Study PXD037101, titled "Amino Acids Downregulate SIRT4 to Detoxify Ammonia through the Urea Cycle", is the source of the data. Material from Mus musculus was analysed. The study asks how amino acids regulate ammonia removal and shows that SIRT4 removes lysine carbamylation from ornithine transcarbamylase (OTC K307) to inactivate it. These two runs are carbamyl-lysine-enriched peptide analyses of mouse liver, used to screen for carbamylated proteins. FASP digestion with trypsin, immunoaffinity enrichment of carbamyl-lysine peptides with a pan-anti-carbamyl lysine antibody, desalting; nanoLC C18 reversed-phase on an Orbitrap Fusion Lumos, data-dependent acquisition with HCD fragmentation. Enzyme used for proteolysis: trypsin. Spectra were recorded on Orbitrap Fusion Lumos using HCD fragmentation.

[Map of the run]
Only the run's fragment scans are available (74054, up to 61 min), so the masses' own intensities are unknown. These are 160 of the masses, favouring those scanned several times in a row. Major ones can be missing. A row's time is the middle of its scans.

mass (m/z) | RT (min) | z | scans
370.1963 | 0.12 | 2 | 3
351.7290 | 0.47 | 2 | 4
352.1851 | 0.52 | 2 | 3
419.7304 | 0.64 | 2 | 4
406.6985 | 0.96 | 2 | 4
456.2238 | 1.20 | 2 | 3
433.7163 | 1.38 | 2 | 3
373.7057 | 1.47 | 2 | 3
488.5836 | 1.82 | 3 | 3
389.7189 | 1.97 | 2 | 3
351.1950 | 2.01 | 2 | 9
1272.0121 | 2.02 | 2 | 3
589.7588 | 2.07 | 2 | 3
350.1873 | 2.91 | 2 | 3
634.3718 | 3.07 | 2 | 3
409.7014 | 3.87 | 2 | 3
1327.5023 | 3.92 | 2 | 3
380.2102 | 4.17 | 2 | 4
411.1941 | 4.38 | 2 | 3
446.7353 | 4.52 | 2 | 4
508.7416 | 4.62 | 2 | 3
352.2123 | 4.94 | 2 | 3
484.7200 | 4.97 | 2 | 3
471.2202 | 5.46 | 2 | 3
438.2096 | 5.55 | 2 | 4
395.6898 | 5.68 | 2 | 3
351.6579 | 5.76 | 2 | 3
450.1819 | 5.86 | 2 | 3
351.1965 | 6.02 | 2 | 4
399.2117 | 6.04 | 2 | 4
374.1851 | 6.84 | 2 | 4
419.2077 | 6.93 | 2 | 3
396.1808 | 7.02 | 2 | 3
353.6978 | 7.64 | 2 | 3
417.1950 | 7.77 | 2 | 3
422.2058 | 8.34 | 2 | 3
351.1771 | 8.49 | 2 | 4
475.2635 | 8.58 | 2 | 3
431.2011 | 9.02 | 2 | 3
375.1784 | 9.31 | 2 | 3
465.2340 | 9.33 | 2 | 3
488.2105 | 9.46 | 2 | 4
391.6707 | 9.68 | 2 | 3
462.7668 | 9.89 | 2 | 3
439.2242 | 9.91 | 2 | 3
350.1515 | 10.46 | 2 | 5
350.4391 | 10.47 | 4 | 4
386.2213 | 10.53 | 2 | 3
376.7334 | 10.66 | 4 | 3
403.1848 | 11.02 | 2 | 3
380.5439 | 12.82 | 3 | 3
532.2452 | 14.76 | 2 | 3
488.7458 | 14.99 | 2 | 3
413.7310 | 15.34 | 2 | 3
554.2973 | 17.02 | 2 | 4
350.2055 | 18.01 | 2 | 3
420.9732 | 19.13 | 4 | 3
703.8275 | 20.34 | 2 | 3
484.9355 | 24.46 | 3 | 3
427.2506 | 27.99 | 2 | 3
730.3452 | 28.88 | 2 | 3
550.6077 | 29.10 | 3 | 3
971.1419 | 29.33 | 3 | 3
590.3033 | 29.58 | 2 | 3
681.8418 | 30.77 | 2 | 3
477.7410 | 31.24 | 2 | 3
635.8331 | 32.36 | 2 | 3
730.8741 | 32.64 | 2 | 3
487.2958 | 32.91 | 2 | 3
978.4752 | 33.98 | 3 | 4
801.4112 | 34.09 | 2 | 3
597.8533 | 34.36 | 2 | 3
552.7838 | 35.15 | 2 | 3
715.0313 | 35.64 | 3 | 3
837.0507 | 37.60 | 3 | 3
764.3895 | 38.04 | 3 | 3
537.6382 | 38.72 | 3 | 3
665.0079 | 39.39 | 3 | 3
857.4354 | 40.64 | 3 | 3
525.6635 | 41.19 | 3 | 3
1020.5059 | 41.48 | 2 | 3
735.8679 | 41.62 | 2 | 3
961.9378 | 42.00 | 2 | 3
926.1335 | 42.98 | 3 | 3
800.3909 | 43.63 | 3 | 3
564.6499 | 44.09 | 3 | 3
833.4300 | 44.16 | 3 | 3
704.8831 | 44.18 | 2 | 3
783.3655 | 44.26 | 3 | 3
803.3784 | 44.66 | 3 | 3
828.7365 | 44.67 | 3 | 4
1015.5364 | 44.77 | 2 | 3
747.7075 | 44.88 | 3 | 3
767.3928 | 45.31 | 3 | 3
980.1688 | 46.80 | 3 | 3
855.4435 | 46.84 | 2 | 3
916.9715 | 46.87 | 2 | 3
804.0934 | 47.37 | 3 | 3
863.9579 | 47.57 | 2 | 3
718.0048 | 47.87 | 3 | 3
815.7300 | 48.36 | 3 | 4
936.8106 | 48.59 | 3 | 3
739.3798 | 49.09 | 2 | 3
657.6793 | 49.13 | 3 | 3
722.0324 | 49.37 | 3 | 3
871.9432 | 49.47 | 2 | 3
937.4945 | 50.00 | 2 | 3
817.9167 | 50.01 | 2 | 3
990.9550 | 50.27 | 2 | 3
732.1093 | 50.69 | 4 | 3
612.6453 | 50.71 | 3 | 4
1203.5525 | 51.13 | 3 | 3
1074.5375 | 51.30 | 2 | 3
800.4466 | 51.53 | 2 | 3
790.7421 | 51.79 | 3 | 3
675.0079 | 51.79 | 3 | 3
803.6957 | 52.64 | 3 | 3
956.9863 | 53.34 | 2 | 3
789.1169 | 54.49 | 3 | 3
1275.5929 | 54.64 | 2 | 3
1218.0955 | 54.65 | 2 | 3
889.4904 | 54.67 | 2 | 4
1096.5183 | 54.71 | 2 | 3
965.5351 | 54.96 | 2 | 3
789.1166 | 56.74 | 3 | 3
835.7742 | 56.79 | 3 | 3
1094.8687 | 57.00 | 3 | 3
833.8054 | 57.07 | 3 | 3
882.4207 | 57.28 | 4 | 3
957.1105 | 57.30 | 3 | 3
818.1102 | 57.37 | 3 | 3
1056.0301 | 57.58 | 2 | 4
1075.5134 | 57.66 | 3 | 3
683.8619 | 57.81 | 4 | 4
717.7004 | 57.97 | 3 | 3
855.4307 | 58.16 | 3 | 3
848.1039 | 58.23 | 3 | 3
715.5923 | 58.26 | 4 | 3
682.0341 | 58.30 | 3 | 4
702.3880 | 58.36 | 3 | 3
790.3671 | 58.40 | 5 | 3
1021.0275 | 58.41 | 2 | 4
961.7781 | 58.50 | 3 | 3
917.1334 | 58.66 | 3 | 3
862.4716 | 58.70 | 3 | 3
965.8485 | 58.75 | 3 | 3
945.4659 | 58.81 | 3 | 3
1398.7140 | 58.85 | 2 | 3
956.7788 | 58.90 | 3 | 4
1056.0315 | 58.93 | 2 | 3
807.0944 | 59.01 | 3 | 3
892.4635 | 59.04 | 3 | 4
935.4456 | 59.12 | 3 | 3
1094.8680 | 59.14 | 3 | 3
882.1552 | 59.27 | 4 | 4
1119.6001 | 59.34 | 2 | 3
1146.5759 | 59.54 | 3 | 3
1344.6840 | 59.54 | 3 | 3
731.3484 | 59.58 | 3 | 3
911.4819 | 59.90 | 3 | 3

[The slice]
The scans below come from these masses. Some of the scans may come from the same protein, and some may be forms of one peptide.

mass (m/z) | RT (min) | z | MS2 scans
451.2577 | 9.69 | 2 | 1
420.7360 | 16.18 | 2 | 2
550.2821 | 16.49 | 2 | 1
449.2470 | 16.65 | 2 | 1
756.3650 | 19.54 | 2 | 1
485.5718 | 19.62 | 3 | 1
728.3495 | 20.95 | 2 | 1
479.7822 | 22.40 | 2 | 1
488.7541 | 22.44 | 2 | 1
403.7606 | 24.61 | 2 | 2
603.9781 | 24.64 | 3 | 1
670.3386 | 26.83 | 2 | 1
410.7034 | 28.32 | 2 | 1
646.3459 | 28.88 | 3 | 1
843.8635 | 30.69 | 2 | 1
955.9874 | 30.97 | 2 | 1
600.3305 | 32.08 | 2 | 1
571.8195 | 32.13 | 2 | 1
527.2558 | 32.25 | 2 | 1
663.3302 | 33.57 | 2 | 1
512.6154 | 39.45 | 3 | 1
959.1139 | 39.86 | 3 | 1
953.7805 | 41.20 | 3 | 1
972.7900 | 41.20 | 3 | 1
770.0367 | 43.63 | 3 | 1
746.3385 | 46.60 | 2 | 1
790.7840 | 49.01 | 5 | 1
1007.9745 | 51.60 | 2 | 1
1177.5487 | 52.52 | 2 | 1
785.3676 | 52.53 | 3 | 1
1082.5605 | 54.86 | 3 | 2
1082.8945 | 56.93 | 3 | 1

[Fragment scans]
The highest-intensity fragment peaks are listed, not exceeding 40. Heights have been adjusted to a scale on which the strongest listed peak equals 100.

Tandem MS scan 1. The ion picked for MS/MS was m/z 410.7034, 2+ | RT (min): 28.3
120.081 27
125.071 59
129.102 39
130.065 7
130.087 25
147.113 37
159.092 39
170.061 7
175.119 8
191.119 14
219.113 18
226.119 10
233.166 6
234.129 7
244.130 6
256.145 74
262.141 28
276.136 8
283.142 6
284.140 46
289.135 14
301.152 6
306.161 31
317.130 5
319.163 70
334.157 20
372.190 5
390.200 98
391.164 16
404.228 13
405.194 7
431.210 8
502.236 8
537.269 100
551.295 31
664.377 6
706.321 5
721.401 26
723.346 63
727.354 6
Sequence: PWFAGDK
Est. probability: 99%
Source protein: Glutathione S-transferase Mu 1 (Gstm1, P10649) (or a close relative)
Fragment assignments:
immonium F	120.081
y1-H2O	129.102
y1-NH3	130.087
y1	147.113
immonium W	159.092
int(FA-CO)	191.119
int(FA)	219.113
y2-H2O	244.130
a2	256.145
y2	262.141
int(FAG)	276.136
b2	284.140
y3-H2O	301.152
int(WF-CO)	306.161
y3	319.163
int(WF)	334.157
y4-H2O	372.190
y4	390.200
int(FAGD)	391.164
int(WFA)	405.194
b3	431.210
y5	537.269
y6-NH3	706.321
y6	723.346

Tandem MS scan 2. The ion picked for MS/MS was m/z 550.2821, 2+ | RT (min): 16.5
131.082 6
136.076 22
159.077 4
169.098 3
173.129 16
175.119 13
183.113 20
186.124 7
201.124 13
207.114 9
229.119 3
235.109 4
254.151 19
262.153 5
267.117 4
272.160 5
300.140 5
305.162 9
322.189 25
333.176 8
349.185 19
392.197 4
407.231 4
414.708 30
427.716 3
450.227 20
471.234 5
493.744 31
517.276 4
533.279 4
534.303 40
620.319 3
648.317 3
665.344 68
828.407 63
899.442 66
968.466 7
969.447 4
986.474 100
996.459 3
Sequence: ISAYMK[Carbamidomethyl]SSR
Est. probability: 75%
Source protein: Glutathione S-transferase Mu 1 (Gstm1, P10649) (or a close relative), if the peptide is right
Fragment assignments:
int(SA-CO)	131.082
immonium Y	136.076
int(SA)	159.077
a2	173.129
y1	175.119
b2-H2O	183.113
b2	201.124
int(AY-CO)	207.114
int(AY)	235.109
b3-H2O	254.151
y2	262.153
b3	272.160
y5^2	333.176
y3	349.185
y6^2	414.708
y7^2	450.227
y8^2	493.744
y4-NH3	517.276
y4	534.303
y5-NH3	648.317
y5	665.344
y6	828.407
y7	899.442
y8-H2O	968.466
y8-NH3	969.447
y8	986.474

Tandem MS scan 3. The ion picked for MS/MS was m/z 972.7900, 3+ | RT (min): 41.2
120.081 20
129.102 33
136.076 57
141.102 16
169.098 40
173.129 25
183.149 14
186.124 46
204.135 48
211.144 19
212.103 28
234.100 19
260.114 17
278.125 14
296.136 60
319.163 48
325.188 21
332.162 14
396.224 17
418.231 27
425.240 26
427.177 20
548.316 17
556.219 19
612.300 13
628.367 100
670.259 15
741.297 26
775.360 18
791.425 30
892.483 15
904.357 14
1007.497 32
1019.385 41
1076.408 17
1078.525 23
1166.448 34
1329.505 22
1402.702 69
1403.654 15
Sequence: GTHMENAYDFYK[Carbamidomethyl]PNLASEYPLVDGK
Est. probability: 90%
Source protein: Hydroxymethylglutaryl-CoA synthase, mitochondrial (Hmgcs2, P54869)
Fragment assignments:
immonium F	120.081
y1-H2O	129.102
immonium Y	136.076
int(PL-CO)	183.149
y2-H2O	186.124
y2	204.135
int(PL)	211.144
int(PN)	212.103
b3-H2O	278.125
b3	296.136
y3	319.163
int(PNL)	325.188
y7^2	396.224
y4	418.231
int(PLVD)	425.240
b4	427.177
b5	556.219
int(PNLASE)	612.300
y6	628.367
b6	670.259
b7	741.297
y7	791.425
b8	904.357
y9	1007.497
b9	1019.385
y10	1078.525
b10	1166.448
b11	1329.505
y13	1402.702

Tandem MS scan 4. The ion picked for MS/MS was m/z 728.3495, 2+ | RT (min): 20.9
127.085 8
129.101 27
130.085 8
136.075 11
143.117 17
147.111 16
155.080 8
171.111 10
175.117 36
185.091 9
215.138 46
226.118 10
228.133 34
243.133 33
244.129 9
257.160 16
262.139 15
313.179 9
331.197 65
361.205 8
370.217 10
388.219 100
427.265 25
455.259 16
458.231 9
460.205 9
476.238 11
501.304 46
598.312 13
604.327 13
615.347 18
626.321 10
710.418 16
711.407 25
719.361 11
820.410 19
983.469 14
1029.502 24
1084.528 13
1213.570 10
Sequence: LEETYTN[Deamidated]KDVDK
Est. probability: 99%
Source protein: Hydroxymethylglutaryl-CoA synthase, mitochondrial (Hmgcs2, P54869)
Fragment assignments:
y1-H2O	129.101
y1-NH3	130.085
immonium Y	136.075
y1	147.111
a2	215.138
b2	243.133
y2-H2O	244.129
y2	262.139
y3	361.205
y4-H2O	458.231
int(TN[Deamidated]KD)	460.205
y4	476.238
y5	604.327
y6	719.361
y7	820.410
y8	983.469
y9	1084.528
y10	1213.570

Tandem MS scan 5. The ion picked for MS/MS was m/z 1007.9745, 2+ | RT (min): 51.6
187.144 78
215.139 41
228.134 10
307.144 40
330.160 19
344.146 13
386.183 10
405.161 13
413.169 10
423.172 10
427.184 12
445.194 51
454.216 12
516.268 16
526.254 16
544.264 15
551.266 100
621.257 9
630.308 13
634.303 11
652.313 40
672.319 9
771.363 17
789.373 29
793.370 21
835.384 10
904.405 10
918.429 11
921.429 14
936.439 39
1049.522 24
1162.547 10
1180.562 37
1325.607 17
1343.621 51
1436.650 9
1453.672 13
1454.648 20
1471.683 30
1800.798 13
Sequence: TLDDVQYMIFHTPFC[Carbamidomethyl]K
Est. probability: 99%
Source protein: Hydroxymethylglutaryl-CoA synthase, mitochondrial (Hmgcs2, P54869)
Fragment assignments:
a2	187.144
b2	215.139
int(VQ)	228.134
y2	307.144
b3	330.160
int(LDD)	344.146
int(FHT)	386.183
int(PFC[Carbamidomethyl])	405.161
int(QYM)	423.172
b4-H2O	427.184
b4	445.194
y3	454.216
y8-H2O^2	516.268
b5-H2O	526.254
b5	544.264
y4	551.266
y5-H2O	634.303
y5	652.313
b6	672.319
y6-H2O	771.363
y6	789.373
b7	835.384
y7-H2O	918.429
y7	936.439
y8	1049.522
y9-H2O	1162.547
y9	1180.562
y10-H2O	1325.607
y10	1343.621
y11-H2O	1453.672
y11-NH3	1454.648
y11	1471.683
y14	1800.798

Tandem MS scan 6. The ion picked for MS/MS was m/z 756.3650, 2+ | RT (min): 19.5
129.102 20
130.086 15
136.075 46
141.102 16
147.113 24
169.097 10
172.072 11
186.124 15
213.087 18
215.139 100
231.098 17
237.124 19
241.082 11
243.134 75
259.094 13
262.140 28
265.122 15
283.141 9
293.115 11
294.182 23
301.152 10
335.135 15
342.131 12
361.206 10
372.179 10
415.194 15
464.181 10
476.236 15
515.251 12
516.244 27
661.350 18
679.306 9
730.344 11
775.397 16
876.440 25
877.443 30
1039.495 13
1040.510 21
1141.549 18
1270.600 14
Relative to scan 4, the neutral mass is about 56.03 Da heavier. Recurring here: scan 4's b2, y1, y2, y3 and y4. Shifted by that mass: that scan's y6 to 775.397, y7 to 876.440, y8 to 1039.495.
Sequence: LEETYTNK[Carbamidomethyl]DVDK
Est. probability: 75%
Source protein: Hydroxymethylglutaryl-CoA synthase, mitochondrial (Hmgcs2, P54869), if the peptide is right
Fragment assignments:
y1-H2O	129.102
y1-NH3	130.086
immonium Y	136.075
y1	147.113
int(ET-H2O)	213.087
a2	215.139
int(ET)	231.098
int(EE-H2O)	241.082
b2	243.134
int(EE)	259.094
y2	262.140
int(K[Carbamidomethyl]D)	301.152
y3	361.206
b3	372.179
int(NK[Carbamidomethyl]D)	415.194
y4	476.236
int(TNK[Carbamidomethyl]D)	516.244
y5	661.350
y6	775.397
y7	876.440
y8	1039.495

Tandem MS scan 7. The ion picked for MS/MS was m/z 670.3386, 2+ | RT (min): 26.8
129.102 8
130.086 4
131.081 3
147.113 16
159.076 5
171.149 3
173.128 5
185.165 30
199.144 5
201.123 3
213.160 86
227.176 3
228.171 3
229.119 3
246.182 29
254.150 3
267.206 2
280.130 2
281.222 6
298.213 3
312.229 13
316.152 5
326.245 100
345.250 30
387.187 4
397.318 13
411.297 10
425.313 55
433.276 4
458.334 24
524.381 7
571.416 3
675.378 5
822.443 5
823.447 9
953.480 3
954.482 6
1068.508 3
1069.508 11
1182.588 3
Sequence: ASLDMFNQK[Carbamidomethyl]TK
Est. probability: 40%
Source protein: Hydroxymethylglutaryl-CoA synthase, mitochondrial (Hmgcs2, P54869), if the peptide is right
Fragment assignments:
y1-H2O	129.102
y1-NH3	130.086
a2	131.081
y1	147.113
b2	159.076
b3-H2O	254.150
b4	387.187
y3	433.276
y5	675.378
y6	822.443
y7	953.480
y8	1068.508

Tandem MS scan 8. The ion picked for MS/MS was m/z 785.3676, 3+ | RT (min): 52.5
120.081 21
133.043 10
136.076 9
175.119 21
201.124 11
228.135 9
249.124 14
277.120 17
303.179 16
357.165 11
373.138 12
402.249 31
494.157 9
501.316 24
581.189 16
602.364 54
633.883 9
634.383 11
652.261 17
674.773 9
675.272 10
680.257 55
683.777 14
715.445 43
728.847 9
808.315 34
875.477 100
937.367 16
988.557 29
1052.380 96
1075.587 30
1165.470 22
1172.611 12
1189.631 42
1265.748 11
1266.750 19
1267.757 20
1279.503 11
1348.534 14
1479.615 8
Sequence: M[Oxidation]GFC[Carbamidomethyl]S[Dehydrated]VQEDINSLC[Carbamidomethyl]LTVVQR
Est. probability: 65%
Next best: M[Oxidation]GFC[Carbamidomethyl]SVQE[Dehydrated]DINSLC[Carbamidomethyl]LTVVQR, 5%
The peaks do not settle the modification site.
Source protein: Hydroxymethylglutaryl-CoA synthase, mitochondrial (Hmgcs2, P54869), if the peptide is right
Fragment assignments for the first candidate:
immonium F	120.081
immonium C(cam)	133.043
y1	175.119
int(SL)	201.124
int(VQ)	228.135
y2	303.179
int(QED)	373.138
y3	402.249
b4-H2O	494.157
y4	501.316
b5	581.189
y5	602.364
a6	652.261
b6	680.257
y6	715.445
b7	808.315
y7	875.477
b8	937.367
y8	988.557
b9	1052.380
y9	1075.587
b10	1165.470
y10-NH3	1172.611
y10	1189.631
b11	1279.503
b12-H2O	1348.534
b13	1479.615

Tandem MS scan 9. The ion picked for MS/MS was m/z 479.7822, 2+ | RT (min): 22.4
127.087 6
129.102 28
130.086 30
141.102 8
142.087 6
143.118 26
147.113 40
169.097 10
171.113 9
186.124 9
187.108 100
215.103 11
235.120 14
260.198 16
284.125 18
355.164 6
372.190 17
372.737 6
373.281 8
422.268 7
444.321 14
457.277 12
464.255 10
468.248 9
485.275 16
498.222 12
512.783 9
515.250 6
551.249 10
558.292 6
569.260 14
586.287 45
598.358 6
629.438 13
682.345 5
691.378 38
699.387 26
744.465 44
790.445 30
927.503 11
Sequence: DVDK[Carbamidomethyl]ALLK
Est. probability: 75%
Source protein: Hydroxymethylglutaryl-CoA synthase, mitochondrial (Hmgcs2, P54869), if the peptide is right
Fragment assignments:
y1-H2O	129.102
y1-NH3	130.086
y1	147.113
a2	187.108
b2	215.103
y2	260.198
int(DK[Carbamidomethyl]A)	372.190
y6^2	372.737
y3	373.281
y7^2	422.268
y4	444.321
int(DK[Carbamidomethyl]AL)	485.275
b4-NH3	498.222
b4	515.250
a5	558.292
b5-NH3	569.260
b5	586.287
y5	629.438
b6-NH3	682.345
y6	744.465

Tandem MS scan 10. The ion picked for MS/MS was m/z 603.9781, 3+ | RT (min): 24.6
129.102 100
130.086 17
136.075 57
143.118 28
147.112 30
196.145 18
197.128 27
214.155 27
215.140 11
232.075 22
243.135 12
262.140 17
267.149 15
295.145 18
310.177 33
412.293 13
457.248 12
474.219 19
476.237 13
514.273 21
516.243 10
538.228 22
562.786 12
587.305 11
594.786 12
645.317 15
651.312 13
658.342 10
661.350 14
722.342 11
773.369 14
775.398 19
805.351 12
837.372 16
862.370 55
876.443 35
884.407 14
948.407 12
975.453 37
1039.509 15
Against scan 4, this peptide measures about 354.23 Da heavier. The peaks in common include scan 4's y1, y2 and y4.
Sequence: GLKLEETYTNK[Carbamidomethyl]DVDK
Est. probability: 90%
Source protein: Hydroxymethylglutaryl-CoA synthase, mitochondrial (Hmgcs2, P54869)
Fragment assignments:
y1-H2O	129.102
y1-NH3	130.086
immonium Y	136.075
a2	143.118
y1	147.112
y2	262.140
b4	412.293
y4	476.237
int(TNK[Carbamidomethyl]D)	516.243
y5	661.350
y6	775.398
y7	876.443
y8	1039.509

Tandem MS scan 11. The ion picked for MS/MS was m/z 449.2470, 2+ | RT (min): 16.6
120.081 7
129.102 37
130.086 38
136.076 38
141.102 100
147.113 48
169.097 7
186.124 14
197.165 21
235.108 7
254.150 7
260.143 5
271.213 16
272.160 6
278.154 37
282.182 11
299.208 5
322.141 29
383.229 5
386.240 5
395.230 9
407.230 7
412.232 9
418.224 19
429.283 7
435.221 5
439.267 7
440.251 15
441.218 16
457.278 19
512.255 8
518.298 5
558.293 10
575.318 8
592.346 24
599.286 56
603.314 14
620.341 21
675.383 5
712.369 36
Sequence: K[Carbamidomethyl]ISAYMK
Est. probability: 45%
Next best: [Carbamidomethyl]-KISAYMK, 45%
The peaks do not settle the modification site.
Source protein: Glutathione S-transferase Mu 1 (Gstm1, P10649) (or a close relative)
Fragment assignments for the first candidate:
y1-H2O	129.102
y1-NH3	130.086
immonium Y	136.076
y1	147.113
int(AY)	235.108
int(ISA-H2O)	254.150
y2-H2O	260.143
a2	271.213
int(ISA)	272.160
y2	278.154
b2-NH3	282.182
b2	299.208
int(SAY)	322.141
b3	386.240
a4	429.283
int(ISAY)	435.221
b4-H2O	439.267
b4-NH3	440.251
y3	441.218
b4	457.278
y4	512.255
a5	592.346
y5	599.286
b5-NH3	603.314
b5	620.341
y6	712.369

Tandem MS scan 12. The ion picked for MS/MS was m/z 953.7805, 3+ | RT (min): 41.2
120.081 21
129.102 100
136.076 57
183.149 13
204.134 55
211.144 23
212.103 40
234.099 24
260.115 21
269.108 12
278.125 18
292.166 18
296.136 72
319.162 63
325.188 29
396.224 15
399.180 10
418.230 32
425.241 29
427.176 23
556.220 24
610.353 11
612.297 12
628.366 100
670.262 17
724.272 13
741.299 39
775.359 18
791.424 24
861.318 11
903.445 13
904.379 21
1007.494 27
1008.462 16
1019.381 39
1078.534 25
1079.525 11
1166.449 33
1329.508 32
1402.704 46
Against scan 3, the neutral mass is about 57.03 Da lighter. Shared peaks include that scan's y3, y4, y6, y7, y7^2, y9, y10 and y13.
Sequence: GTHMENAYDFYKPNLASEYPLVDGK
Est. probability: 99%
Source protein: Hydroxymethylglutaryl-CoA synthase, mitochondrial (Hmgcs2, P54869)
Fragment assignments:
immonium F	120.081
y1-H2O	129.102
immonium Y	136.076
int(PL-CO)	183.149
y2	204.134
int(PL)	211.144
int(PN)	212.103
int(HM)	269.108
b3-H2O	278.125
int(YK)	292.166
b3	296.136
y3	319.162
int(PNL)	325.188
y7^2	396.224
a4	399.180
y4	418.230
int(PLVD)	425.241
b4	427.176
b5	556.220
y6-H2O	610.353
int(PNLASE)	612.297
y6	628.366
b6	670.262
b7-NH3	724.272
b7	741.299
y7	791.424
y8-NH3	903.445
b8	904.379
y9	1007.494
b9	1019.381
y10	1078.534
b10	1166.449
b11	1329.508
y13	1402.704

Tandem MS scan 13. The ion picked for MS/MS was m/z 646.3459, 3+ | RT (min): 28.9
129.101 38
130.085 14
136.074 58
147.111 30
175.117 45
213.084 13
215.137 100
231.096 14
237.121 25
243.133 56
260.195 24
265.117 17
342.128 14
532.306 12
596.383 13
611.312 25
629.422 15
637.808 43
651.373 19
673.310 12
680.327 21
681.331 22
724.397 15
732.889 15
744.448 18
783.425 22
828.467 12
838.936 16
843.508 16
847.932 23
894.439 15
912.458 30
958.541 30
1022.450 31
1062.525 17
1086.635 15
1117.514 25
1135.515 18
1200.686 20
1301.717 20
Relative to scan 4, the neutral mass is about 481.33 Da heavier. Shared peaks include scan 4's b2 and y1. Shifted by that mass: that scan's y6 to 1200.686 (y10 here), y7 to 1301.717 (y11 here).
Sequence: LEETYTNKDVDK[Carbamidomethyl]ALLK
Est. probability: 70%
Source protein: Hydroxymethylglutaryl-CoA synthase, mitochondrial (Hmgcs2, P54869), if the peptide is right
Fragment assignments:
y1-H2O	129.101
y1-NH3	130.085
immonium Y	136.074
y1	147.111
int(ET-H2O)	213.084
a2	215.137
int(ET)	231.096
int(TY-CO)	237.121
b2	243.133
y2	260.195
int(TY)	265.117
y5	629.422
y11^2	651.373
y12-NH3^2	724.397
y12^2	732.889
y6	744.448
y13^2	783.425
y14-H2O^2	838.936
y7	843.508
y14^2	847.932
y15^2	912.458
y8	958.541
y9	1086.635
y10	1200.686
y11	1301.717

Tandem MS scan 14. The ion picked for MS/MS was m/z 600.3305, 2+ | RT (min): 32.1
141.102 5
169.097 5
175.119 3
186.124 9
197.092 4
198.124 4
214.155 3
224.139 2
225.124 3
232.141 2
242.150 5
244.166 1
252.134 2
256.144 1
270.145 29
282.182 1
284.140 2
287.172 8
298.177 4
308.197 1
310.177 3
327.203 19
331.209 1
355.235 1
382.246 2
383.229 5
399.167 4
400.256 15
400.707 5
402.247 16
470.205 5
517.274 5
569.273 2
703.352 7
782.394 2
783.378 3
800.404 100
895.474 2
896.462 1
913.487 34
Sequence: TK[Carbamidomethyl]LPWDAVGR
Est. probability: 70%
Next best: [Carbamidomethyl]-TKLPWDAVGR, 5%
The peaks do not settle the modification site.
Source protein: Hydroxymethylglutaryl-CoA synthase, mitochondrial (Hmgcs2, P54869), if the peptide is right
Fragment assignments for the first candidate:
y1	175.119
y2	232.141
int(PW-CO)	256.144
b2-NH3	270.145
int(PW)	284.140
b2	287.172
y3	331.209
b3-H2O	382.246
b3-NH3	383.229
int(PWD)	399.167
b3	400.256
y7^2	400.707
y4	402.247
int(PWDA)	470.205
y5	517.274
int(PWDAV)	569.273
y6	703.352
y7-H2O	782.394
y7-NH3	783.378
y7	800.404
y8-H2O	895.474
y8-NH3	896.462
y8	913.487

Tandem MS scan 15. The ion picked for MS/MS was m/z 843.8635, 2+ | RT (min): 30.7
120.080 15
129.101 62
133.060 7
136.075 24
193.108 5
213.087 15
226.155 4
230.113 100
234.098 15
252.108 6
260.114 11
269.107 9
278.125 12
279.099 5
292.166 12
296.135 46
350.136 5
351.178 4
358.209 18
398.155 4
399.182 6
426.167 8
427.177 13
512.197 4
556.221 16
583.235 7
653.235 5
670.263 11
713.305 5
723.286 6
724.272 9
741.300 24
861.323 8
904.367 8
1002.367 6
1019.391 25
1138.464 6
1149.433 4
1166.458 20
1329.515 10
Relative to scan 12, this peptide measures about 1172.61 Da lighter. Recurring here: scan 12's b4, b5, b6, b7, b8, b9, b10 and b11.
Sequence: GTHMENAYDFYKPN
Est. probability: 99%
Source protein: Hydroxymethylglutaryl-CoA synthase, mitochondrial (Hmgcs2, P54869)
Fragment assignments:
immonium F	120.080
y1	133.060
immonium Y	136.075
y2-NH3	213.087
int(KP)	226.155
y2	230.113
int(HM)	269.107
b3-H2O	278.125
int(YD)	279.099
int(YK)	292.166
b3	296.135
int(AYD)	350.136
y3	358.209
a4	399.182
int(YDF)	426.167
b4	427.177
int(HMEN)	512.197
b5	556.221
b6-NH3	653.235
b6	670.263
a7	713.305
b7-H2O	723.286
b7-NH3	724.272
b7	741.300
b8	904.367
b9-NH3	1002.367
b9	1019.391
a10	1138.464
b10-NH3	1149.433
b10	1166.458
b11	1329.515

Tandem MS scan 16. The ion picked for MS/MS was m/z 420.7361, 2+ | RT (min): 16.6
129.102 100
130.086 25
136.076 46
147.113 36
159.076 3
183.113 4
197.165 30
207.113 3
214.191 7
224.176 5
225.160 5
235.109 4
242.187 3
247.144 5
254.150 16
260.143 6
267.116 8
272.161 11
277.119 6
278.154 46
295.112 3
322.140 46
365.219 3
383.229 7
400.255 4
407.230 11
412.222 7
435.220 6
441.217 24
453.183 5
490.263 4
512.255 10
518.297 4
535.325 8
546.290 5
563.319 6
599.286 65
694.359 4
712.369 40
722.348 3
Sequence: KISAYMK
Est. probability: 99%
Source protein: Glutathione S-transferase Mu 1 (Gstm1, P10649) (or a close relative)
Fragment assignments:
y1-H2O	129.102
y1-NH3	130.086
immonium Y	136.076
y1	147.113
int(SA)	159.076
int(AY-CO)	207.113
a2	214.191
b2-H2O	224.176
b2-NH3	225.160
int(AY)	235.109
b2	242.187
int(ISA-H2O)	254.150
y2-H2O	260.143
int(YM-CO)	267.116
int(ISA)	272.161
y2	278.154
int(YM)	295.112
int(SAY)	322.140
b4-NH3	383.229
b4	400.255
p-NH3^2	412.222
y3	441.217
int(SAYM)	453.183
y4	512.255
a5	535.325
b5-NH3	546.290
b5	563.319
y5	599.286
b6	694.359
y6	712.369

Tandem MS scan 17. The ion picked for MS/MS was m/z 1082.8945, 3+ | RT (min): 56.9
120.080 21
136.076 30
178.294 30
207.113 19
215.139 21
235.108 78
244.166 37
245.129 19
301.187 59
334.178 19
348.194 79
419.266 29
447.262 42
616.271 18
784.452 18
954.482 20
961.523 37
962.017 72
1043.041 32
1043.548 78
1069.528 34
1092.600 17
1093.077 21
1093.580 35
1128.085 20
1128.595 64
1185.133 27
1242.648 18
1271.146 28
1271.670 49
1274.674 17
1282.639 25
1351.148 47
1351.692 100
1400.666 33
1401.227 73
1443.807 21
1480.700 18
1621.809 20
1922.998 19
Sequence: YALVVC[Carbamidomethyl]GDIAVYPSGN[Deamidated]ARPTGGAGAVAMLIGPK
Est. probability: 60%
Source protein: Hydroxymethylglutaryl-CoA synthase, mitochondrial (Hmgcs2, P54869), if the peptide is right
Fragment assignments:
immonium Y	136.076
a2	207.113
b2	235.108
y2	244.166
y3	301.187
int(AVY)	334.178
b3	348.194
a4	419.266
b4	447.262
b18^2	954.482
y21^2	962.017
y22^2	1043.548
y23^2	1093.077
y23^2 iso1	1093.580
y24^2	1128.595
y25^2	1185.133
y26^2	1242.648
y27^2	1271.146
y21	1922.998

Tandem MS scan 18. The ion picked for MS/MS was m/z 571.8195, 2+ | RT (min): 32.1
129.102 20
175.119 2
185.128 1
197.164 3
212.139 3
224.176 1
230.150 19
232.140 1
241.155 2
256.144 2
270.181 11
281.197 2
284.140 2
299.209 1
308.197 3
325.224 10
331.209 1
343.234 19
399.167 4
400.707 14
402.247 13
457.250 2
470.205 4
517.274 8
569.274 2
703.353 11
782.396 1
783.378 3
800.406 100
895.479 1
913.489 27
Sequence: TKLPWDAVGR
Est. probability: 99%
Source protein: Hydroxymethylglutaryl-CoA synthase, mitochondrial (Hmgcs2, P54869)
Fragment assignments:
y1	175.119
b2-H2O	212.139
b2	230.150
y2	232.140
int(PW-CO)	256.144
int(PW)	284.140
b3-H2O	325.224
y3	331.209
b3	343.234
int(PWD)	399.167
y7^2	400.707
y4	402.247
y8^2	457.250
int(PWDA)	470.205
y5	517.274
int(PWDAV)	569.274
y6	703.353
y7-H2O	782.396
y7-NH3	783.378
y7	800.406
y8-H2O	895.479
y8	913.489

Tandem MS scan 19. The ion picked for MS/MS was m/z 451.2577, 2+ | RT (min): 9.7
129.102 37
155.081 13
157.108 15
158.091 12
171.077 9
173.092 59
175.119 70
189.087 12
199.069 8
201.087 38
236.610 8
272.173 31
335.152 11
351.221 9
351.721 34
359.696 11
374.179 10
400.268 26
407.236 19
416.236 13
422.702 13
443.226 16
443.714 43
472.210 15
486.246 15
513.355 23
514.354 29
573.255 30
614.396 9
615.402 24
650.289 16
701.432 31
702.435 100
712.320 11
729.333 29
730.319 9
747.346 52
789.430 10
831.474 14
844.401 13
Sequence: AESTIKPR
Est. probability: 99%
Source protein: MICOS complex subunit Mic25 (Chchd6, Q91VN4)
Fragment assignments:
y1-H2O	157.108
y1-NH3	158.091
a2	173.092
y1	175.119
b2	201.087
y2	272.173
y6^2	351.221
y3	400.268
y4	513.355
y5	614.396
y6	701.432

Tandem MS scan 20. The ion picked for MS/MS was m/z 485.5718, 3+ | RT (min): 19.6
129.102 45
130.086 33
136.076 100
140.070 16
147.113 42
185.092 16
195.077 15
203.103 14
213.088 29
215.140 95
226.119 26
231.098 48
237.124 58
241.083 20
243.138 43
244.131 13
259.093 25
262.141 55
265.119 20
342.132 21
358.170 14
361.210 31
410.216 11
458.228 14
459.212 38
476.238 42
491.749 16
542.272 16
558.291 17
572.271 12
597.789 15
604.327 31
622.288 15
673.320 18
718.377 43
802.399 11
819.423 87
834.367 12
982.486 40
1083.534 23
Against scan 4, this peptide measures about 0.99 Da lighter. The peaks in common include scan 4's b2, y1, y2, y3, y4 and y5. Moved by the same mass: that scan's y6 to 718.377, y7 to 819.423, y8 to 982.486, y9 to 1083.534.
Sequence: LEETYTNKDVDK
Est. probability: 99%
Source protein: Hydroxymethylglutaryl-CoA synthase, mitochondrial (Hmgcs2, P54869)
Fragment assignments:
y1-H2O	129.102
y1-NH3	130.086
immonium Y	136.076
y1	147.113
int(ET-CO)	203.103
int(ET-H2O)	213.088
a2	215.140
int(ET)	231.098
int(TY-CO)	237.124
int(EE-H2O)	241.083
b2	243.138
y2-H2O	244.131
int(EE)	259.093
y2	262.141
int(TY)	265.119
y3	361.210
y7^2	410.216
y4-H2O	458.228
y4-NH3	459.212
y4	476.238
y8^2	491.749
y9^2	542.272
y10-H2O^2	597.789
y5	604.327
y6	718.377
y7-NH3	802.399
y7	819.423
y8	982.486
y9	1083.534

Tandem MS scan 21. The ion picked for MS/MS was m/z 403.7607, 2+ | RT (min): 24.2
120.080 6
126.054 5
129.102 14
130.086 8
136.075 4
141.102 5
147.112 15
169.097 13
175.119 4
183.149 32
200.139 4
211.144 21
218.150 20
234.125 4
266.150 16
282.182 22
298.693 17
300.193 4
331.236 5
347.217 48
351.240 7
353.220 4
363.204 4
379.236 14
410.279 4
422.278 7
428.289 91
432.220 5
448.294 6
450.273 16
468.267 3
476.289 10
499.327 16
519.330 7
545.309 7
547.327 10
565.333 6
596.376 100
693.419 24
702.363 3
Sequence: IPPAPLAK
Est. probability: 99%
Source protein: Hydroxymethylglutaryl-CoA synthase, mitochondrial (Hmgcs2, P54869)
Fragment assignments:
y1-H2O	129.102
y1-NH3	130.086
int(PA-CO)	141.102
y1	147.112
int(PA)	169.097
a2	183.149
y2-H2O	200.139
b2	211.144
y2	218.150
int(PPA)	266.150
int(APL)	282.182
y6^2	298.693
y3	331.236
y7^2	347.217
a4	351.240
int(APLA)	353.220
int(PPAP)	363.204
b4	379.236
y4-H2O	410.279
y4	428.289
a5	448.294
int(PAPLA)	450.273
b5	476.289
y5	499.327
int(PPAPLA)	547.327
y6	596.376
y7	693.419

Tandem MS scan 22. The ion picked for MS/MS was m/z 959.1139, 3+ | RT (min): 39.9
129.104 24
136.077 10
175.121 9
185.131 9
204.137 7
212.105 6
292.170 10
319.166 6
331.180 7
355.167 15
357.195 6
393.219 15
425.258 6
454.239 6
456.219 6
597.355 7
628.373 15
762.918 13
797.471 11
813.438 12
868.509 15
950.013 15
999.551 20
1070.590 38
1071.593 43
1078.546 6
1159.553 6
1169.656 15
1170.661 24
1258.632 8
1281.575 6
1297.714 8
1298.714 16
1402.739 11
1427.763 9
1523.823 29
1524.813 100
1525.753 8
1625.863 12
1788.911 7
Against scan 12, this peptide measures about 16.00 Da heavier. Recurring here: that scan's y2, y3, y6 and y10.
Sequence: GTHM[Oxidation]ENAYDFYKPNLASEYPLVDGK
Est. probability: 60%
Source protein: Hydroxymethylglutaryl-CoA synthase, mitochondrial (Hmgcs2, P54869), if the peptide is right
Fragment assignments:
y1-H2O	129.104
immonium Y	136.077
y2	204.137
y3	319.166
y6	628.373
y10	1078.546
y13	1402.739

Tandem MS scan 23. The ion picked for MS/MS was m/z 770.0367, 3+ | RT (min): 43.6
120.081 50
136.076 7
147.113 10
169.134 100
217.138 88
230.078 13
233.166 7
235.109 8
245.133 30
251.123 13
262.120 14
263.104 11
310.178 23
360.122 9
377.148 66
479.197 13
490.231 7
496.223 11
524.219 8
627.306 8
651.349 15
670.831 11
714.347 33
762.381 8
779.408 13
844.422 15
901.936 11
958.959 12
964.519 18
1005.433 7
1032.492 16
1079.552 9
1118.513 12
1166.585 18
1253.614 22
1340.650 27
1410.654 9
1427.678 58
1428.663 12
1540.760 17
Sequence: LMFNDFLSSSSDK[Carbamidomethyl]QNNLYK
Est. probability: 90%
Source protein: Hydroxymethylglutaryl-CoA synthase, mitochondrial (Hmgcs2, P54869)
Fragment assignments:
immonium F	120.081
immonium Y	136.076
y1	147.113
a2	217.138
int(ND)	230.078
int(DF-CO)	235.109
b2	245.133
int(FN)	262.120
int(DF)	263.104
y2	310.178
int(FND)	377.148
int(NDFL)	490.231
int(FNDF)	524.219
y10^2	627.306
y5	651.349
y11^2	670.831
y12^2	714.347
y6-NH3	762.381
y6	779.408
y14^2	844.422
y15^2	901.936
y16^2	958.959
y7	964.519
y17^2	1032.492
y8	1079.552
y9	1166.585
y10	1253.614
y11	1340.650
y12-NH3	1410.654
y12	1427.678
y13	1540.760

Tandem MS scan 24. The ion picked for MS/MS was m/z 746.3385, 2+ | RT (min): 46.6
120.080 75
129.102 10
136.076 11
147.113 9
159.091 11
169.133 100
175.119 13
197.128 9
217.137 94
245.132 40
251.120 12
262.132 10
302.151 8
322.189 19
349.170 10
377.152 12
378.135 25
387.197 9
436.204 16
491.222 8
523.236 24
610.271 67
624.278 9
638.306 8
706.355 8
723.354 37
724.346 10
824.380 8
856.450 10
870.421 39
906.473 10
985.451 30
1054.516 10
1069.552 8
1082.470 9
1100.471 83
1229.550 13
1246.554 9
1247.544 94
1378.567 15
Compared with scan 23, the neutral mass is about 816.43 Da lighter. The peaks in common include that scan's b2 and y1. Moved by the same mass, divided by the ion's charge: scan 23's y17^2 to 624.278 (y11^2 here).
Sequence: LMFN[Deamidated]DFLSSSSDK
Est. probability: 99%
Source protein: Hydroxymethylglutaryl-CoA synthase, mitochondrial (Hmgcs2, P54869)
Fragment assignments:
immonium F	120.080
y1-H2O	129.102
y1	147.113
a2	217.137
b2	245.132
y3	349.170
y4	436.204
y5	523.236
y6	610.271
y11^2	624.278
y7	723.354
y8	870.421
y9	985.451
y10-H2O	1082.470
y10	1100.471
y11	1247.544
y12	1378.567

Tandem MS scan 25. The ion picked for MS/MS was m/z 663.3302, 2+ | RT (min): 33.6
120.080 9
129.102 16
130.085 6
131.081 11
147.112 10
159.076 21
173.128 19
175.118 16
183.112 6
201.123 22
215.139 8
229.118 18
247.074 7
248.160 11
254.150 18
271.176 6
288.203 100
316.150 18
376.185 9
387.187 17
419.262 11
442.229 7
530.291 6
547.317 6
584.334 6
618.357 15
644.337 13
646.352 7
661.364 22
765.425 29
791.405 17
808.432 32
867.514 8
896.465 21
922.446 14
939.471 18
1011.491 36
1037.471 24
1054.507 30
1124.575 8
Sequence: ASLDMFNQK[Carbamyl]TK
Est. probability: 90%
Source protein: Hydroxymethylglutaryl-CoA synthase, mitochondrial (Hmgcs2, P54869)
Fragment assignments:
immonium F	120.080
y1-H2O	129.102
y1-NH3	130.085
a2	131.081
y1	147.112
b2	159.076
int(SL-CO)	173.128
int(SL-H2O)	183.112
int(SL)	201.123
int(LD)	229.118
int(DM)	247.074
y2	248.160
b3-H2O	254.150
int(SLD)	316.150
b4	387.187
y3	419.262
y4-NH3	530.291
y4	547.317
y5-NH3	644.337
y5	661.364
y6-NH3	791.405
y6	808.432
y7-NH3	922.446
y7	939.471
y8-NH3	1037.471
y8	1054.507

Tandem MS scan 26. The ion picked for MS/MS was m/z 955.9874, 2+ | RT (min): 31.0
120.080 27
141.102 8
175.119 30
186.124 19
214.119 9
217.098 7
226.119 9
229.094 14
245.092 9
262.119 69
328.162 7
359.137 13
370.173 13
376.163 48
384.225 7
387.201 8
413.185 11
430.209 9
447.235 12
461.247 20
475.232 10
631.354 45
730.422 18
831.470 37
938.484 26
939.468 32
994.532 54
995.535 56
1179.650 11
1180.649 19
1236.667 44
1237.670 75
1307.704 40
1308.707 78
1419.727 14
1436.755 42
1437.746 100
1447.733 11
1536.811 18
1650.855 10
Sequence: FNNVEAGK[Carbamidomethyl]YTVGLGQTR
Est. probability: 90%
Source protein: Hydroxymethylglutaryl-CoA synthase, mitochondrial (Hmgcs2, P54869)
Fragment assignments:
immonium F	120.080
y1	175.119
int(NV-CO)	186.124
int(NV)	214.119
int(NN)	229.094
b2-NH3	245.092
b2	262.119
int(NNV)	328.162
b3-NH3	359.137
b3	376.163
y3-NH3	387.201
a4	447.235
y4	461.247
b4	475.232
y6	631.354
y7	730.422
y8	831.470
y9	994.532
y9 iso1	995.535
y10	1179.650
y11	1236.667
y12	1307.704
y13-NH3	1419.727
y13	1436.755

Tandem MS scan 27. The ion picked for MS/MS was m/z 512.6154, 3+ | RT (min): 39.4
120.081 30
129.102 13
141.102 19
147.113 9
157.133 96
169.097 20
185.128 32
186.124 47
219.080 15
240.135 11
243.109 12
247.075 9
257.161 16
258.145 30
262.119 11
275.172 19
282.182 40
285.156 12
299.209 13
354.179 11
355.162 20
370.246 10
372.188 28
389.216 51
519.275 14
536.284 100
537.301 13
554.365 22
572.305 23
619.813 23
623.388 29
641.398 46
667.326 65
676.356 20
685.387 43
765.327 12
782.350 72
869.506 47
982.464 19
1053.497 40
Sequence: ALLK[Carbamidomethyl]ASLDMFNQK
Est. probability: 90%
Source protein: Hydroxymethylglutaryl-CoA synthase, mitochondrial (Hmgcs2, P54869)
Fragment assignments:
immonium F	120.081
y1-H2O	129.102
y1	147.113
a2	157.133
b2	185.128
int(DM-CO)	219.080
int(NQ)	243.109
int(DM)	247.075
y2-H2O	257.161
y2-NH3	258.145
int(FN)	262.119
y2	275.172
int(LK[Carbamidomethyl])	299.209
int(LK[Carbamidomethyl]A)	370.246
y3-NH3	372.188
y3	389.216
y4	536.284
b5	554.365
y10^2	619.813
b6-H2O	623.388
b6	641.398
y5	667.326
y11^2	676.356
y6-NH3	765.327
y6	782.350
b8	869.506
y8	982.464
y9	1053.497

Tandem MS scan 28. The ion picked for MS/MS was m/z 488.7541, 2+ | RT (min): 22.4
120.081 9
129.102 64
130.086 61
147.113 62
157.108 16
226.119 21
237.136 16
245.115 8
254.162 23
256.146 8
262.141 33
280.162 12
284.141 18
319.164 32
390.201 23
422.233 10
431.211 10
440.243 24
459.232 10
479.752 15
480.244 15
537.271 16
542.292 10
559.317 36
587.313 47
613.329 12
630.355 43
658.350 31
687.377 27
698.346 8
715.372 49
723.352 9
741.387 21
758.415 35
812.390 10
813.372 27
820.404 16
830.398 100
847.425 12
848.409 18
Against scan 1, this peptide measures about 156.10 Da heavier. Recurring here: that scan's y1, y2, y3, y4, y5 and y6. Shifted by that mass: scan 1's b2 to 440.243 (b3 here), b3 to 587.313 (b4 here).
Sequence: RPWFAGDK
Est. probability: 99%
Source protein: Glutathione S-transferase Mu 1 (Gstm1, P10649) (or a close relative)
Fragment assignments:
immonium F	120.081
y1-H2O	129.102
y1-NH3	130.086
y1	147.113
b2-NH3	237.136
y2-NH3	245.115
b2	254.162
int(PW-CO)	256.146
y2	262.141
int(PW)	284.141
y3	319.164
y4	390.201
b3-H2O	422.233
int(PWF)	431.211
b3	440.243
p-H2O^2	479.752
p-NH3^2	480.244
y5	537.271
a4	559.317
b4	587.313
a5	630.355
b5	658.350
a6	687.377
b6-NH3	698.346
b6	715.372
y6	723.352
b7-H2O	812.390
b7-NH3	813.372
y7	820.404
b7	830.398

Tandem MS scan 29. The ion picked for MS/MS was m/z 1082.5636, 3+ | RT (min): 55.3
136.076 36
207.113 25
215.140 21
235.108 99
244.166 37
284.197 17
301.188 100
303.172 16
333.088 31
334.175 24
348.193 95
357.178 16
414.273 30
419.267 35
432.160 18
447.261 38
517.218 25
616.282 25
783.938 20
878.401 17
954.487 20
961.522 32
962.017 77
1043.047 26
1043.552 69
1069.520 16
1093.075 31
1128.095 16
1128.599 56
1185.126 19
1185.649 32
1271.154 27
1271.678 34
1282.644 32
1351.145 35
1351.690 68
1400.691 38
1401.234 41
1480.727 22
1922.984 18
Sequence: YALVVC[Carbamidomethyl]GDIAVYPSGNARPTGGAGAVAMLIGPK
Est. probability: 90%
Source protein: Hydroxymethylglutaryl-CoA synthase, mitochondrial (Hmgcs2, P54869)
Fragment assignments:
immonium Y	136.076
a2	207.113
b2	235.108
y2	244.166
int(ALV)	284.197
y3	301.188
int(C[Carbamidomethyl]GD)	333.088
int(AVY)	334.175
b3	348.193
int(GDIA)	357.178
y4	414.273
a4	419.267
b4	447.261
y17^2	783.938
b8	878.401
y21^2	961.522
y22^2	1043.047
y24^2	1128.095

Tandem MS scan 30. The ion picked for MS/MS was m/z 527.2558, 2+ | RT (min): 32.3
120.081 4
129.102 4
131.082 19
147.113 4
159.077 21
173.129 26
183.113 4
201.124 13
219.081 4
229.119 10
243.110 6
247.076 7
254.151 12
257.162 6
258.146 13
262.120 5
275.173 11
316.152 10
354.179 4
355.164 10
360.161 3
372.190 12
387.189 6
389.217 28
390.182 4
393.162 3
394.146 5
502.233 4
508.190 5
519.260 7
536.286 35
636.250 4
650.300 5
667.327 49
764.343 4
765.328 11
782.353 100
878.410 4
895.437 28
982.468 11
Relative to scan 27, this peptide measures about 482.33 Da lighter. The peaks in common include scan 27's y1, y2, y3, y4, y5, y6 and y8. Moved by the same mass: scan 27's b8 to 387.189 (b4 here).
Sequence: ASLDMFNQK
Est. probability: 99%
Source protein: Hydroxymethylglutaryl-CoA synthase, mitochondrial (Hmgcs2, P54869)
Fragment assignments:
immonium F	120.081
y1-H2O	129.102
a2	131.082
y1	147.113
b2	159.077
int(SL-CO)	173.129
int(SL-H2O)	183.113
int(SL)	201.124
int(DM-CO)	219.081
int(LD)	229.119
int(NQ)	243.110
int(DM)	247.076
b3-H2O	254.151
y2-H2O	257.162
y2-NH3	258.146
int(FN)	262.120
y2	275.173
int(SLD)	316.152
int(LDM)	360.161
y3-NH3	372.190
b4	387.189
y3	389.217
int(MFN)	393.162
int(DMF)	394.146
int(DMFN)	508.190
y4-NH3	519.260
y4	536.286
y5-NH3	650.300
y5	667.327
y6-H2O	764.343
y6-NH3	765.328
y6	782.353
y7-NH3	878.410
y7	895.437
y8	982.468

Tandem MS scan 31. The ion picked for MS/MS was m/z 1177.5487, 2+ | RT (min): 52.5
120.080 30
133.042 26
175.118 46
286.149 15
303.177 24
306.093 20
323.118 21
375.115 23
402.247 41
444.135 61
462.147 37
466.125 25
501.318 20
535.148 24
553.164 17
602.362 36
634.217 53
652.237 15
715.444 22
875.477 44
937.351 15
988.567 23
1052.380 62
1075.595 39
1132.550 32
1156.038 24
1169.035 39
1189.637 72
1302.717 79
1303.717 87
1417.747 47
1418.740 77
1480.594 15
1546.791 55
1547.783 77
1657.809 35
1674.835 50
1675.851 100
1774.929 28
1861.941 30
Sequence: M[Oxidation]GFC[Carbamidomethyl]S[Dehydrated]VQEDINSLC[Carbamidomethyl]LTVVQR
Est. probability: 85%
Source protein: Hydroxymethylglutaryl-CoA synthase, mitochondrial (Hmgcs2, P54869)
Fragment assignments:
immonium F	120.080
immonium C(cam)	133.042
y1	175.118
y2-NH3	286.149
y2	303.177
y3	402.247
y4	501.318
y5	602.362
y6	715.444
y7	875.477
b8	937.351
y8	988.567
b9	1052.380
y9	1075.595
p-NH3^2	1169.035
y10	1189.637
y11	1302.717
y11 iso1	1303.717
y12	1417.747
y12 iso1	1418.740
y13	1546.791
y13 iso1	1547.783
y14-NH3	1657.809
y14	1674.835
y14 iso1	1675.851

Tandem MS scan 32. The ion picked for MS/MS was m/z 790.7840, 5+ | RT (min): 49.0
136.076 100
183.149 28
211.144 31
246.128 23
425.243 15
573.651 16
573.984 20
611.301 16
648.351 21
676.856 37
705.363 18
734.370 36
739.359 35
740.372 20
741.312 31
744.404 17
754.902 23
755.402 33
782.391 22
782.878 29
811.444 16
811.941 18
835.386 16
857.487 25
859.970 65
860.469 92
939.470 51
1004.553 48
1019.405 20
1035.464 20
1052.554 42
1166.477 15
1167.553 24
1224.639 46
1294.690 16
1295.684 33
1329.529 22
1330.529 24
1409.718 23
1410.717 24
Sequence: GTHMENAYDFYKPNLASEYPLVDGK[Carbamidomethyl]LSIQC[Carbamidomethyl]YLR
Est. probability: 40%
Source protein: Hydroxymethylglutaryl-CoA synthase, mitochondrial (Hmgcs2, P54869), if the peptide is right
Fragment assignments:
immonium Y	136.076
int(PL-CO)	183.149
int(PL)	211.144
int(PLVD)	425.243
y14^3	573.651
y14^3 iso1	573.984
y4	611.301
y11^2	705.363
y5	739.359
b7	741.312
y12^2	754.902
y12^2 iso1	755.402
y13^2	811.444
y13^2 iso1	811.941
y14^2	859.970
y14^2 iso1	860.469
y7	939.470
b9	1019.405
y8	1052.554
b10	1166.477
y10	1294.690
b11	1329.529
b11 iso1	1330.529
y11	1409.718
y11 iso1	1410.717

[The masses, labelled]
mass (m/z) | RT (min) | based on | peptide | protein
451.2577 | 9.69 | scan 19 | AESTIKPR | Chchd6
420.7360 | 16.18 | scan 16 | KISAYMK | Gstm1 (or a close relative)
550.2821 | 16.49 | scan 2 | ISAYMK[Carbamidomethyl]SSR (uncertain) | Gstm1 (or a close relative), if the peptide is right
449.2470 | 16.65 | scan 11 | K[Carbamidomethyl]ISAYMK (site uncertain) | Gstm1 (or a close relative)
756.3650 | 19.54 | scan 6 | LEETYTNK[Carbamidomethyl]DVDK (uncertain) | Hmgcs2, if the peptide is right
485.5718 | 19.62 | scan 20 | LEETYTNKDVDK | Hmgcs2
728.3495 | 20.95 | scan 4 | LEETYTN[Deamidated]KDVDK | Hmgcs2
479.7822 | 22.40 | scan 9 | DVDK[Carbamidomethyl]ALLK (uncertain) | Hmgcs2, if the peptide is right
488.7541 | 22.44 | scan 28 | RPWFAGDK | Gstm1 (or a close relative)
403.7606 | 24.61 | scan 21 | IPPAPLAK | Hmgcs2
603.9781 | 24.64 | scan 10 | GLKLEETYTNK[Carbamidomethyl]DVDK | Hmgcs2
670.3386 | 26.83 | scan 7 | ASLDMFNQK[Carbamidomethyl]TK (only a guess) | Hmgcs2, if the peptide is right
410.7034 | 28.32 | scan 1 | PWFAGDK | Gstm1 (or a close relative)
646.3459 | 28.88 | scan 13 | LEETYTNKDVDK[Carbamidomethyl]ALLK (uncertain) | Hmgcs2, if the peptide is right
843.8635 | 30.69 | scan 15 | GTHMENAYDFYKPN | Hmgcs2
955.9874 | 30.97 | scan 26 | FNNVEAGK[Carbamidomethyl]YTVGLGQTR | Hmgcs2
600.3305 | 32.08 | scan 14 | TK[Carbamidomethyl]LPWDAVGR (uncertain) | Hmgcs2, if the peptide is right
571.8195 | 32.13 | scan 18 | TKLPWDAVGR | Hmgcs2
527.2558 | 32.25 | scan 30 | ASLDMFNQK | Hmgcs2
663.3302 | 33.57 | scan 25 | ASLDMFNQK[Carbamyl]TK | Hmgcs2
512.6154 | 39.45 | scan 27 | ALLK[Carbamidomethyl]ASLDMFNQK | Hmgcs2
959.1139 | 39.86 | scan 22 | GTHM[Oxidation]ENAYDFYKPNLASEYPLVDGK (uncertain) | Hmgcs2, if the peptide is right
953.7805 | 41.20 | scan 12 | GTHMENAYDFYKPNLASEYPLVDGK | Hmgcs2
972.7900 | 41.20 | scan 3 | GTHMENAYDFYK[Carbamidomethyl]PNLASEYPLVDGK | Hmgcs2
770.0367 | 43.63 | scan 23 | LMFNDFLSSSSDK[Carbamidomethyl]QNNLYK | Hmgcs2
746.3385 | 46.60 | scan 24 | LMFN[Deamidated]DFLSSSSDK | Hmgcs2
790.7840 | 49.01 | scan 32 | GTHMENAYDFYKPNLASEYPLVDGK[Carbamidomethyl]LSIQC[Carbamidomethyl]YLR (only a guess) | Hmgcs2, if the peptide is right
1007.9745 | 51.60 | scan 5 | TLDDVQYMIFHTPFC[Carbamidomethyl]K | Hmgcs2
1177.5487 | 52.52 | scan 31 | M[Oxidation]GFC[Carbamidomethyl]S[Dehydrated]VQEDINSLC[Carbamidomethyl]LTVVQR | Hmgcs2
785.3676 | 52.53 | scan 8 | M[Oxidation]GFC[Carbamidomethyl]S[Dehydrated]VQEDINSLC[Carbamidomethyl]LTVVQR (uncertain) | Hmgcs2, if the peptide is right
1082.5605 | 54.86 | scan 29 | YALVVC[Carbamidomethyl]GDIAVYPSGNARPTGGAGAVAMLIGPK | Hmgcs2
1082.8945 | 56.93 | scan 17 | YALVVC[Carbamidomethyl]GDIAVYPSGN[Deamidated]ARPTGGAGAVAMLIGPK (uncertain) | Hmgcs2, if the peptide is right

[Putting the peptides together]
- Scans 1, 11, 16 and 28: 3 peptides of Glutathione S-transferase Mu 1 (Gstm1, P10649). These scans cover residues 145-152 and 193-199 of its 218 residues. Each could also come from a close relative. Scan 2 may belong here too.
- Scans 3, 4, 5, 10, 12, 15, 18, 20, 21, 23, 24, 25, 26, 27, 29, 30 and 31: 15 peptides of Hydroxymethylglutaryl-CoA synthase, mitochondrial (Hmgcs2, P54869). These scans cover residues 39-46, 76-112, 117-126, 189-221, 232-256, 291-306, 315-333 and 340-369 of its 508 residues. Scans 6, 7, 8, 9, 13, 14, 17, 22 and 32 may belong here too.